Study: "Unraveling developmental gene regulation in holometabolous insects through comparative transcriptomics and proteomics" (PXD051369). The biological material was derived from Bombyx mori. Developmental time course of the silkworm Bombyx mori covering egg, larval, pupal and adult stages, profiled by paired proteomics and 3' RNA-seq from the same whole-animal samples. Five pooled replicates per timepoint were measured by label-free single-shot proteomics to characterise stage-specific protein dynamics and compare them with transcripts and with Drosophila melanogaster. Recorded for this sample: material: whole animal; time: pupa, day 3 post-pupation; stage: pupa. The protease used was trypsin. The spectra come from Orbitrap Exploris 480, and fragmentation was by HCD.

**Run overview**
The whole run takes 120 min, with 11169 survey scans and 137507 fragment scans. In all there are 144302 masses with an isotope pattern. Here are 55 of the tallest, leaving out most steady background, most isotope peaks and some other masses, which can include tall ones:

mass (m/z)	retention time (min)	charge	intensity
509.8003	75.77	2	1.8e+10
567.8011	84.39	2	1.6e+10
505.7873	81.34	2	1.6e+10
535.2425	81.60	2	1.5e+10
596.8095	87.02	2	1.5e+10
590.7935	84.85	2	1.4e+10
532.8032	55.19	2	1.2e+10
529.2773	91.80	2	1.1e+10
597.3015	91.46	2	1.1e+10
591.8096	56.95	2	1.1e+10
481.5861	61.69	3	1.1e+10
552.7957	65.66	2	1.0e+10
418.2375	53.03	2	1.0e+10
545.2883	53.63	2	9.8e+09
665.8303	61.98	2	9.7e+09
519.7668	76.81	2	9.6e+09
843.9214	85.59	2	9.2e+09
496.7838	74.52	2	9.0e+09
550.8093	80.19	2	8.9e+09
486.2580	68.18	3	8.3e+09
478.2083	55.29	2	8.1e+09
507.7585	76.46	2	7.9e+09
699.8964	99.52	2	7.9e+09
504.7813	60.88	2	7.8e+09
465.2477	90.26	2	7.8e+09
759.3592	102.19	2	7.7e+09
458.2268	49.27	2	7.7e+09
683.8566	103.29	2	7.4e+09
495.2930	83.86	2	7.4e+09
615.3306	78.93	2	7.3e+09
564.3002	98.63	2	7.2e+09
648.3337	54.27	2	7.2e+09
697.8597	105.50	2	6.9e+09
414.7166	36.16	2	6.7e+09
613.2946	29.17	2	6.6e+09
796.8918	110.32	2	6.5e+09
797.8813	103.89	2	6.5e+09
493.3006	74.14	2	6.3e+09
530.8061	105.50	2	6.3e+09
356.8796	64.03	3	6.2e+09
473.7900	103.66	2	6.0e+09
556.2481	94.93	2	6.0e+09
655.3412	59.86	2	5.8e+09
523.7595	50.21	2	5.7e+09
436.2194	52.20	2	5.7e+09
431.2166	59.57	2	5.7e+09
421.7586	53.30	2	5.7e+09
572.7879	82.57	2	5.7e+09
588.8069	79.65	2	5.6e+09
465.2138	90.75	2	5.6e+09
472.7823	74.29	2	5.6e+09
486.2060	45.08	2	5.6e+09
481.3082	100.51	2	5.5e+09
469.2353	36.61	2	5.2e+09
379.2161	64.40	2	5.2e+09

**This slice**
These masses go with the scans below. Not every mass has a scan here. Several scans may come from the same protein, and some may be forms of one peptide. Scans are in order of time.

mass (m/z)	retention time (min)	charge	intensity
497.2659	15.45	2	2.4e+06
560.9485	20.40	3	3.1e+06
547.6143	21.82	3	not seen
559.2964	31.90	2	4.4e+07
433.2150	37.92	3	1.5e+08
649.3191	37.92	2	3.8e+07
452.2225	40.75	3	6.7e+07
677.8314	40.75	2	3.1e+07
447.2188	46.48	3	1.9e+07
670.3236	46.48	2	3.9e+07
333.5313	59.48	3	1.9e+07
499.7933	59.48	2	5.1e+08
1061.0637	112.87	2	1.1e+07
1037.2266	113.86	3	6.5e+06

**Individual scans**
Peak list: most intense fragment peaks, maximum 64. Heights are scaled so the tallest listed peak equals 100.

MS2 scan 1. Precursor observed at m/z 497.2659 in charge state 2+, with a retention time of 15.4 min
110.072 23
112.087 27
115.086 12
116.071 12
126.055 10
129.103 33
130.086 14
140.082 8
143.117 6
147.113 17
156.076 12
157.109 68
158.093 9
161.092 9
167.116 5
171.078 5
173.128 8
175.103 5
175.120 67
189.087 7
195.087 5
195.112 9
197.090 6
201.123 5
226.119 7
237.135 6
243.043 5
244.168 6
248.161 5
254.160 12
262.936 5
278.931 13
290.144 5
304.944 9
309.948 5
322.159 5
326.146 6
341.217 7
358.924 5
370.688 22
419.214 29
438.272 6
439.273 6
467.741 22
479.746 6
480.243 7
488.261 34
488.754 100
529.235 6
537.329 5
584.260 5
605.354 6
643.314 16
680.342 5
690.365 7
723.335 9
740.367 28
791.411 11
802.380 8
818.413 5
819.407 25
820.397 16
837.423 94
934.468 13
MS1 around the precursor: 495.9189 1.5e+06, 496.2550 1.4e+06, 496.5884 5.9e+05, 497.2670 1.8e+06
Fragment annotation: y1 at 175.120 | y6 at 643.314 | y6++ at 322.159 | y7 at 740.367 | y7++ at 370.688 | y8 at 837.423 | y8++ at 419.214 | b2 at 254.160 | b7 at 690.365 | b8 at 819.407 | y1-H2O at 157.109 | y1-NH3 at 158.093 | y5-NH3 at 529.235 | y7-NH3 at 723.335 | y8-NH3 at 820.397 | b2-NH3 at 237.135 | b8-NH3 at 802.380 | a8 at 791.411 | precursor-H2O++ at 488.261 | precursor-NH3++ at 488.754 | int(PP-CO) at 167.116 | int(PP) at 195.112 | imm(R-NH3) at 112.087
Top candidate: RPPPNAGER - likely

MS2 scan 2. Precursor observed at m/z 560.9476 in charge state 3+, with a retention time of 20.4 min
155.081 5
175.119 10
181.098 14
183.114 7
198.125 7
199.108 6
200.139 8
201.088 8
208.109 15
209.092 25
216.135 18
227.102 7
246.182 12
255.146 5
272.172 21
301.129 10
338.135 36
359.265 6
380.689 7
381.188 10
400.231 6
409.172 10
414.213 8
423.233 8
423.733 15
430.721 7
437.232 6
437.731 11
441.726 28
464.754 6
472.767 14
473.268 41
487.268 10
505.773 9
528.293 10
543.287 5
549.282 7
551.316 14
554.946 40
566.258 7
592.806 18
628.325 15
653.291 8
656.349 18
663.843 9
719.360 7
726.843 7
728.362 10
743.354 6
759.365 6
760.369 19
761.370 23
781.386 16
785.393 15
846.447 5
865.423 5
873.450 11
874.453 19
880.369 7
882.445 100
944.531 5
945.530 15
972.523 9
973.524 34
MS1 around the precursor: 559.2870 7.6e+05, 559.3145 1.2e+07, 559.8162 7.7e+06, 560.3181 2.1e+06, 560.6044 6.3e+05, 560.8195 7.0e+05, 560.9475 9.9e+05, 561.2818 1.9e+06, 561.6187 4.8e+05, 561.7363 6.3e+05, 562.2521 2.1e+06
Fragment annotation: y1 at 175.119 | y2 at 272.172 | y3 at 400.231 | y4 at 528.293 | y5 at 656.349 | y6 at 785.393 | y7 at 882.445 | y7++ at 441.726 | y8++ at 505.773 | y10++ at 592.806 | y11++ at 628.325 | y12++ at 663.843 | y13++ at 728.362 | y2-NH3 at 255.146 | y7-NH3 at 865.423 | y13-H2O++ at 719.360 | b2-H2O at 208.109 | b2-NH3 at 209.092 | b3-NH3 at 338.135 | b4-NH3 at 409.172 | b6-H2O at 566.258 | b7-H2O at 653.291 | b8-H2O at 781.386 | a2 at 198.125 | precursor-H2O+++ at 554.946 | int(PE-CO) at 199.108 | int(EA) at 201.088 | int(SK) at 216.135 | int(PE) at 227.102
Top candidate: QPEAASSKPEQQQPR - near certain

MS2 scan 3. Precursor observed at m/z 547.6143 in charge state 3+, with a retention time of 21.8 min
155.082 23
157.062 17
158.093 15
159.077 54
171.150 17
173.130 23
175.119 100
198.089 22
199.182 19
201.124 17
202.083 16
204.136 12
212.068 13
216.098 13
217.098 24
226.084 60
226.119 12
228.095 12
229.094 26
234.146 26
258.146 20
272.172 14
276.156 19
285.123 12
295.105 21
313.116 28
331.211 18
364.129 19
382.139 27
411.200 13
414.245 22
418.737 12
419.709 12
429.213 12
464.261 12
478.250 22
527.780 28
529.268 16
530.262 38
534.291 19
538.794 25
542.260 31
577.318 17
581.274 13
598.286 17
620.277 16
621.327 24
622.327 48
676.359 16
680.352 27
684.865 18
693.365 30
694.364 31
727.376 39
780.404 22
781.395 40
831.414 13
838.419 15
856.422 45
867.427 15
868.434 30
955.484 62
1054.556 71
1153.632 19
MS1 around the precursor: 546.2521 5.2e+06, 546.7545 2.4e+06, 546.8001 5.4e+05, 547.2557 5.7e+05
Fragment annotation: y2 at 276.156 | y4 at 542.260 | y6 at 727.376 | y7 at 856.422 | y8 at 955.484 | y8++ at 478.250 | y9 at 1054.556 | y9++ at 527.780 | y10 at 1153.632 | y10++ at 577.318 | y12++ at 684.865 | b2 at 159.077 | y2-H2O at 258.146 | y7-H2O at 838.419 | y7-H2O++ at 419.709 | int(NNTV) at 429.213
Top candidate: ASNNTVVVEGKHEEK - near certain

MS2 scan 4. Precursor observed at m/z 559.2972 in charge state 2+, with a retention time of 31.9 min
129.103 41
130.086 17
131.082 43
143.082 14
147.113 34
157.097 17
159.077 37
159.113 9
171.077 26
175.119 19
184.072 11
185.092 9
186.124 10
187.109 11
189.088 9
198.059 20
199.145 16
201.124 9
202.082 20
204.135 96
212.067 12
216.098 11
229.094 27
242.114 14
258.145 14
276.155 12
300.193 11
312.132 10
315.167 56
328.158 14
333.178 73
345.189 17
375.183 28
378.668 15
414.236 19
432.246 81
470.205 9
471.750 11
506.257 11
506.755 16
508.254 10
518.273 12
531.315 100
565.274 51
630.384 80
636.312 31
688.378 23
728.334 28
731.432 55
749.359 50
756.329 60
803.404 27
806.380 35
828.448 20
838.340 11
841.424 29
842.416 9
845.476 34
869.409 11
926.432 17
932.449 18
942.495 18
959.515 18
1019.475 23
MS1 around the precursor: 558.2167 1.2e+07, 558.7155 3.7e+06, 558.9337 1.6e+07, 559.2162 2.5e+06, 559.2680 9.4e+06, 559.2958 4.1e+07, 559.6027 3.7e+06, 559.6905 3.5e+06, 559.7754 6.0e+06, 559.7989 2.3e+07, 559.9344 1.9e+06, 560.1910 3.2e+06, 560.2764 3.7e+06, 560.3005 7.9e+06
Relative to scan 3, the neutral mass is about 523.24 Da lighter. Recurring here: that scan's b2. Moved by the same mass: that scan's y6 to 204.135 (y2 here), y7 to 333.178 (y3 here), y8 to 432.246 (y4 here), y9 to 531.315 (y5 here), y10 to 630.384 (y6 here).
Fragment annotation: y1 at 147.113 | y2 at 204.135 | y3 at 333.178 | y4 at 432.246 | y5 at 531.315 | y6 at 630.384 | y7 at 731.432 | y8 at 845.476 | y9 at 959.515 | b2 at 159.077 | y1-H2O at 129.103 | y1-NH3 at 130.086 | y2-H2O at 186.124 | y2-NH3 at 187.109 | y3-H2O at 315.167 | y4-H2O at 414.236 | y8-NH3 at 828.448 | y9-NH3 at 942.495 | y9-NH3++ at 471.750 | b5-H2O at 470.205 | a2 at 131.082 | int(SN-H2O) at 184.072 | int(VV) at 199.145 | int(TV) at 201.124 | int(SN) at 202.082 | int(NT) at 216.098 | int(NN) at 229.094 | int(TVV) at 300.193
Top candidate: ASNNTVVVEGK - near certain

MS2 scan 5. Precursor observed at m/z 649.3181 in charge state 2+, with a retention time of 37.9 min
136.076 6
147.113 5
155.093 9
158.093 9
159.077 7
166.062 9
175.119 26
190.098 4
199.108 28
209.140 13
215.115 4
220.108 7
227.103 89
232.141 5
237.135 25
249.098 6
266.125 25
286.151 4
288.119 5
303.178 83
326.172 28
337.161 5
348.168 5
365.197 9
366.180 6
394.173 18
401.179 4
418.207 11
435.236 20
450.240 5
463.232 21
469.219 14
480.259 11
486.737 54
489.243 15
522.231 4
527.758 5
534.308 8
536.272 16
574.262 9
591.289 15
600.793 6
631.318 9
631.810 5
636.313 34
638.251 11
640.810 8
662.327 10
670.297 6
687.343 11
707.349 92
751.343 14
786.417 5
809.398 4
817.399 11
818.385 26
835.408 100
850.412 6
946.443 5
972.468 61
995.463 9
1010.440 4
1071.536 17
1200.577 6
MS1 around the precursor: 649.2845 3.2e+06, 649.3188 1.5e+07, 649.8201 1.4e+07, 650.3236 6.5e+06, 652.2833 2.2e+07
Fragment annotation: y1 at 175.119 | y2 at 232.141 | y3 at 303.178 | y4 at 418.207 | y5 at 489.243 | y6 at 636.313 | y7 at 707.349 | y8 at 835.408 | y9 at 972.468 | y9++ at 486.737 | y10 at 1071.536 | y10++ at 536.272 | y11 at 1200.577 | y11++ at 600.793 | b2 at 227.103 | b3 at 326.172 | b4 at 463.232 | b5 at 591.289 | b6 at 662.327 | b7 at 809.398 | b9 at 995.463 | y1-NH3 at 158.093 | y2-NH3 at 215.115 | y3-NH3 at 286.151 | y4-NH3 at 401.179 | y8-H2O at 817.399 | y8-NH3 at 818.385 | y10-NH3++ at 527.758 | b5-NH3 at 574.262 | a2 at 199.108 | a4 at 435.236 | precursor-NH3++ at 640.810 | int(VH-CO) at 209.140 | int(VH) at 237.135 | int(HQ) at 266.125 | int(HQA) at 337.161 | int(EVH-H2O) at 348.168 | int(VHQ) at 365.197 | int(EVH) at 366.180
Top candidate: PEVHQAFADAGR - near certain

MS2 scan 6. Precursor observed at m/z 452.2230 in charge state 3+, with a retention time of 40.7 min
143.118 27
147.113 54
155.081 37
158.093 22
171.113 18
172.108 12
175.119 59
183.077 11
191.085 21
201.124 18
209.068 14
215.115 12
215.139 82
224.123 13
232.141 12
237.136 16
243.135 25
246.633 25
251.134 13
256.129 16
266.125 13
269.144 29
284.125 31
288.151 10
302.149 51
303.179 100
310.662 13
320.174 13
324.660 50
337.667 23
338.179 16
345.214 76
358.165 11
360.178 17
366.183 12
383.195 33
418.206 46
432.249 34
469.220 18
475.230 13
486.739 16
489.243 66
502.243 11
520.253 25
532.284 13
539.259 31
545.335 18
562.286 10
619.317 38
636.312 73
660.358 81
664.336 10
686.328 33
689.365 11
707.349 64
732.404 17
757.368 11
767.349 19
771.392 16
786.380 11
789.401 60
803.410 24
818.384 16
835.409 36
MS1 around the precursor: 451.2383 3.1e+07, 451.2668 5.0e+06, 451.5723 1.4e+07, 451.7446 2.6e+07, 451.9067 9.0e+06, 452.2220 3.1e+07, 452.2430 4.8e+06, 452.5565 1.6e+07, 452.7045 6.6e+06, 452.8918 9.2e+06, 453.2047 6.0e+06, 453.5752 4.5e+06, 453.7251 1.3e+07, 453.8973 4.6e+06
Against scan 5, this peptide measures about 57.03 Da heavier. Shared peaks include that scan's y2, y3, y4, y5, y6, y7, y8 and y9++. Shifted by that mass: that scan's b2 to 284.125, b3 to 383.195, b4 to 520.253.
Fragment annotation: y1 at 175.119 | y2 at 232.141 | y3 at 303.179 | y4 at 418.206 | y5 at 489.243 | y6 at 636.312 | y7 at 707.349 | y8 at 835.409 | y9++ at 486.739 | b1 at 155.081 | b2 at 284.125 | b3 at 383.195 | b4 at 520.253 | b5++ at 324.660 | b6++ at 360.178 | y1-NH3 at 158.093 | y2-NH3 at 215.115 | y8-NH3 at 818.384 | b4-H2O at 502.243 | a2 at 256.129 | int(VH) at 237.136 | int(HQ) at 266.125
Top candidate: [Carbamidomethyl]-PEVHQAFADAGR - very likely

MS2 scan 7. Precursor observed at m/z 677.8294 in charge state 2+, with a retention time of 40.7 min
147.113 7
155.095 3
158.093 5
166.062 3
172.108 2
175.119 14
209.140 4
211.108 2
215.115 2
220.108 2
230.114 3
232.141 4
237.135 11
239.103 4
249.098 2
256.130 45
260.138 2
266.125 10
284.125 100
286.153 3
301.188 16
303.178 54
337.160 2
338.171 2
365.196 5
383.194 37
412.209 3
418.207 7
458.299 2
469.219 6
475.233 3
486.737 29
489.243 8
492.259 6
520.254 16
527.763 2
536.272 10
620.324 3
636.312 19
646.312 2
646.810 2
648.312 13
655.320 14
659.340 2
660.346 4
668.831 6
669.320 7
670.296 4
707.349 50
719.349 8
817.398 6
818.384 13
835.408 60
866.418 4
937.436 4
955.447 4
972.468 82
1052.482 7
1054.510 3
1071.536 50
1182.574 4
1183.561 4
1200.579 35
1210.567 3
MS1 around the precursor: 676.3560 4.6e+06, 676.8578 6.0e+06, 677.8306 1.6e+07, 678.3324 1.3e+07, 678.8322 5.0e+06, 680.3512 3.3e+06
The same neutral mass as scan 6, at another charge and at about the same time. Recurring here: scan 6's y2, y3, y4, y5, y6, y7, y8 and y9++.
Fragment annotation: y1 at 175.119 | y2 at 232.141 | y3 at 303.178 | y4 at 418.207 | y5 at 489.243 | y6 at 636.312 | y7 at 707.349 | y8 at 835.408 | y9 at 972.468 | y9++ at 486.737 | y10 at 1071.536 | y10++ at 536.272 | y11 at 1200.579 | b2 at 284.125 | b3 at 383.194 | b4 at 520.254 | b5 at 648.312 | b6 at 719.349 | b7 at 866.418 | b9 at 1052.482 | y1-NH3 at 158.093 | y2-NH3 at 215.115 | y3-NH3 at 286.153 | y8-H2O at 817.398 | y8-NH3 at 818.384 | y9-NH3 at 955.447 | y10-NH3 at 1054.510 | y10-NH3++ at 527.763 | y11-H2O at 1182.574 | y11-NH3 at 1183.561 | a2 at 256.130 | a4 at 492.259 | precursor-H2O++ at 668.831 | precursor-NH3++ at 669.320 | int(VH-CO) at 209.140 | int(VH) at 237.135 | int(HQ) at 266.125 | int(HQA) at 337.160 | int(VHQ) at 365.196
Top candidate: [Carbamidomethyl]-PEVHQAFADAGR - very likely

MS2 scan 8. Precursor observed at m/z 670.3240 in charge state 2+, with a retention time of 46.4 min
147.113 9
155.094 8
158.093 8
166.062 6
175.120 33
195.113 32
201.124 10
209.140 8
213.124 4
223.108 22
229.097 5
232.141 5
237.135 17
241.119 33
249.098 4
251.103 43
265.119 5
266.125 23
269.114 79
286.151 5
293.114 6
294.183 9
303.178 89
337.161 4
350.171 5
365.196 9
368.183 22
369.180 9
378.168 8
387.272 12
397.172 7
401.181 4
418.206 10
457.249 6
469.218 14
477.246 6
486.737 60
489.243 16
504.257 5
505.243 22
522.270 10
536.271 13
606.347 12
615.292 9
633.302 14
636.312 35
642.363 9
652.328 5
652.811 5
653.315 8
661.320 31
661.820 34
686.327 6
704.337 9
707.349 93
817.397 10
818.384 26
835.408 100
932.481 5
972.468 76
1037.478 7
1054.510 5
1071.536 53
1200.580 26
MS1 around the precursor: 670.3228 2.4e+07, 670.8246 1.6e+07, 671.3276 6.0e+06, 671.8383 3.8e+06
Relative to scan 7, the neutral mass is about 15.01 Da lighter. Recurring here: scan 7's y6, y7, y8, y9, y9++, y10, y10++ and y11. Moved by the same mass: that scan's b2 to 269.114, b3 to 368.183, b4 to 505.243, b5 to 633.302, b6 to 704.337.
Fragment annotation: y1 at 175.120 | y2 at 232.141 | y3 at 303.178 | y4 at 418.206 | y5 at 489.243 | y6 at 636.312 | y7 at 707.349 | y8 at 835.408 | y9 at 972.468 | y9++ at 486.737 | y10 at 1071.536 | y10++ at 536.271 | y11 at 1200.580 | b2 at 269.114 | b3 at 368.183 | b4 at 505.243 | b5 at 633.302 | b6 at 704.337 | b9 at 1037.478 | y1-NH3 at 158.093 | y3-NH3 at 286.151 | y4-NH3 at 401.181 | y8-H2O at 817.397 | y8-NH3 at 818.384 | y10-NH3 at 1054.510 | b2-H2O at 251.103 | b3-H2O at 350.171 | b5-H2O at 615.292 | b6-H2O at 686.327 | a2 at 241.119 | a4 at 477.246 | precursor-H2O++ at 661.320 | int(VH-CO) at 209.140 | int(VH) at 237.135 | int(HQ) at 266.125 | int(HQA) at 337.161 | int(VHQ) at 365.196 | precursor-H2O++ M+1 at 661.820
Top candidate: [Acetyl]-PEVHQAFADAGR - near certain

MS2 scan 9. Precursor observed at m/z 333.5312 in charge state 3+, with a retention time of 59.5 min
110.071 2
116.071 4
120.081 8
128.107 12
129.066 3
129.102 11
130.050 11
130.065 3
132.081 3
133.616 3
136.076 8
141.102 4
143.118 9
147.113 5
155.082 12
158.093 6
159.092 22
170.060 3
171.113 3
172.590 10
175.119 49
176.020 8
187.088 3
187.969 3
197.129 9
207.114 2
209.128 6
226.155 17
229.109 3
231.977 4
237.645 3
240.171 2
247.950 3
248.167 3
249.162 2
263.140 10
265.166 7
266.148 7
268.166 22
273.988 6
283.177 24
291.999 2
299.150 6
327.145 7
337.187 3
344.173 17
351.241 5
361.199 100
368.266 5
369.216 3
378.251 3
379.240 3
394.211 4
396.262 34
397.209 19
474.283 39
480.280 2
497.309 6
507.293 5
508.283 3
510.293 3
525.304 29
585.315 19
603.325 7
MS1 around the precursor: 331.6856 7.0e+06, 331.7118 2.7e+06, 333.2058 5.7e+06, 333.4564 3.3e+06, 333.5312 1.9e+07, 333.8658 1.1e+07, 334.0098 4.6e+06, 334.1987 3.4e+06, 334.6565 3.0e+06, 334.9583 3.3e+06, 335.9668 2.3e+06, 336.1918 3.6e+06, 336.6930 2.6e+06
Fragment annotation: y1 at 175.119 | y2 at 361.199 | y3 at 474.283 | y3++ at 237.645 | y4 at 603.325 | b2 at 226.155 | b3 at 283.177 | b4 at 396.262 | b5 at 525.304 | y1-NH3 at 158.093 | y2-NH3 at 344.173 | y2-NH3++ at 172.590 | y4-H2O at 585.315 | b2-NH3 at 209.128 | b3-H2O at 265.166 | b3-NH3 at 266.148 | b4-H2O at 378.251 | b5-H2O at 507.293 | b5-NH3 at 508.283 | a4 at 368.266 | a5 at 497.309 | int(GL-CO) at 143.118 | int(PG) at 155.082 | int(GL) at 171.113 | int(PGL) at 268.166 | int(PGLE) at 397.209 | int(PGLEI) at 510.293 | imm(W) at 159.092
Top candidate: KPGLEIWR - near certain

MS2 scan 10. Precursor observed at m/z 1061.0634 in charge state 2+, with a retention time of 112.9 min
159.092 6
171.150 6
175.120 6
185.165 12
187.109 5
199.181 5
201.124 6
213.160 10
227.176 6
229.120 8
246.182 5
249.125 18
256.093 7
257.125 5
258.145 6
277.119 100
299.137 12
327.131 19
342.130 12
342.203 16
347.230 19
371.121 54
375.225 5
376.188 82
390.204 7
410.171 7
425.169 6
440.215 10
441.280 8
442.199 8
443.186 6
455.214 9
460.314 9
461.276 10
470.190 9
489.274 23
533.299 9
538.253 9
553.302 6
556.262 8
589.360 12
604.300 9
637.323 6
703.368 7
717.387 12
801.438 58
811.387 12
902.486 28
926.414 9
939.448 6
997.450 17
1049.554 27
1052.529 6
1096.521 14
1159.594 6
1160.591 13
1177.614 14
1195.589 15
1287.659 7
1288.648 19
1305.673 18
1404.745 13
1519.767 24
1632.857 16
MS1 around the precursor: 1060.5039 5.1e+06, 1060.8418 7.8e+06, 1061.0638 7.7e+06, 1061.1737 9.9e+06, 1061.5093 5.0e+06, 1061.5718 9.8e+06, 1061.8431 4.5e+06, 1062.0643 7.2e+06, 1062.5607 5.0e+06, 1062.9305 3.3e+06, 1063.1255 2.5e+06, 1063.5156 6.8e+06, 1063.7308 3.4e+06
Fragment annotation: y2 at 246.182 | y3 at 347.230 | y4 at 460.314 | y5 at 589.360 | y7 at 801.438 | y8 at 902.486 | y9 at 1049.554 | y10 at 1177.614 | y11 at 1305.673 | y12 at 1404.745 | y13 at 1519.767 | y14 at 1632.857 | b2 at 277.119 | b3 at 376.188 | b4 at 489.274 | b6 at 717.387 | y10-H2O at 1159.594 | y10-NH3 at 1160.591 | y11-H2O at 1287.659 | y11-NH3 at 1288.648 | a2 at 249.125 | a4 at 461.276 | int(VI-CO) at 185.165 | int(IL-CO) at 199.181 | int(TV) at 201.124 | int(VI) at 213.160 | int(IL) at 227.176 | int(EV) at 229.120 | int(QQ) at 257.125 | int(PDE) at 342.130 | int(EVI) at 342.203 | int(PDEI) at 455.214 | int(PDEIT) at 556.262
Top candidate: FEVILDVQQFTPDEITVK - near certain

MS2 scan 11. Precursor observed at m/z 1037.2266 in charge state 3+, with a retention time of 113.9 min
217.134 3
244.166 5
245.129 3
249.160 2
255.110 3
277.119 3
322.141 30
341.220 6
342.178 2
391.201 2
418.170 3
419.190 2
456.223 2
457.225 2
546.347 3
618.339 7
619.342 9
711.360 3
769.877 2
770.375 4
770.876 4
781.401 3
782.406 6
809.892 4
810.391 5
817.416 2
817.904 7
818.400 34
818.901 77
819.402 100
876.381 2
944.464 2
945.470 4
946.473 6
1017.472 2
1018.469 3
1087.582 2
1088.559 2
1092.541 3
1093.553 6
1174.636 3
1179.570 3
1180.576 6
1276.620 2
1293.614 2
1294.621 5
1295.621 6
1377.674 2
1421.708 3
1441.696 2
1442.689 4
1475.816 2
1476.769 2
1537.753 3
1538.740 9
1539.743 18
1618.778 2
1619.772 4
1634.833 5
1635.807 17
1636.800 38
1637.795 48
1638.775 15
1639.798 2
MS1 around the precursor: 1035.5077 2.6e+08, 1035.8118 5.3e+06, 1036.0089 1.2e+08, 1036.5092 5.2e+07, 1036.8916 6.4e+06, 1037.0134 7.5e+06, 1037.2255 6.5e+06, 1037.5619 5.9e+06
Fragment annotation: y2 at 244.166 | y11 at 1087.582 | y12 at 1174.636 | y15 at 1475.816 | y28++ at 1476.769 | b3++ at 217.134 | b4 at 546.347 | b9 at 1093.553 | b12 at 1421.708 | b12++ at 711.360 | y5-H2O++ at 249.160
Top candidate: RYILPTGYEVNDLVSTLSSDGVLTVTAPK picked at isotope +1 - toss-up

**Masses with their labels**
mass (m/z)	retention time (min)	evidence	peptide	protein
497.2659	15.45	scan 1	RPPPNAGER (uncertain)	Heat shock protein 1 (Q1HPN2), if the peptide is right
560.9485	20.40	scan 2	QPEAASSKPEQQQPR	Heat shock protein 1 (Q1HPN2)
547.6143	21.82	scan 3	ASNNTVVVEGKHEEK	Heat shock protein 1 (Q1HPN2)
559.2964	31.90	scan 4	ASNNTVVVEGK	Heat shock protein 1 (Q1HPN2)
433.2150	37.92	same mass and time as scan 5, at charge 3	PEVHQAFADAGR	Gelsolin-like domain-containing protein (A0A8R1WEF7)
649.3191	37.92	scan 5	PEVHQAFADAGR	Gelsolin-like domain-containing protein (A0A8R1WEF7)
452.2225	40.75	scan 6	[Carbamidomethyl]-PEVHQAFADAGR	Gelsolin-like domain-containing protein (A0A8R1WEF7)
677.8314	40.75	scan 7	[Carbamidomethyl]-PEVHQAFADAGR	Gelsolin-like domain-containing protein (A0A8R1WEF7)
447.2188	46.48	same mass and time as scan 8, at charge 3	[Acetyl]-PEVHQAFADAGR	Gelsolin-like domain-containing protein (A0A8R1WEF7)
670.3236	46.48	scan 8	[Acetyl]-PEVHQAFADAGR	Gelsolin-like domain-containing protein (A0A8R1WEF7)
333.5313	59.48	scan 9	KPGLEIWR	Gelsolin-like domain-containing protein (A0A8R1WEF7)
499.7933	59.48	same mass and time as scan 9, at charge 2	KPGLEIWR	Gelsolin-like domain-containing protein (A0A8R1WEF7)
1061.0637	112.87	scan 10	FEVILDVQQFTPDEITVK	Heat shock protein 1 (Q1HPN2)
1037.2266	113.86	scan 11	RYILPTGYEVNDLVSTLSSDGVLTVTAPK picked at isotope +1 (uncertain)	Heat shock protein 1 (Q1HPN2), if the peptide is right

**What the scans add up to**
- Scans 2, 3, 4 and 10: 4 peptides of Heat shock protein 1 (778468, Q1HPN2). These scans cover residues 79-111 and 174-188 of its 198 residues. Scans 1 and 11 may belong here too.
- Scans 5, 6, 7, 8 and 9: 2 peptides of Gelsolin-like domain-containing protein (A0A8R1WEF7). These scans cover residues 2-21 of its 351 residues.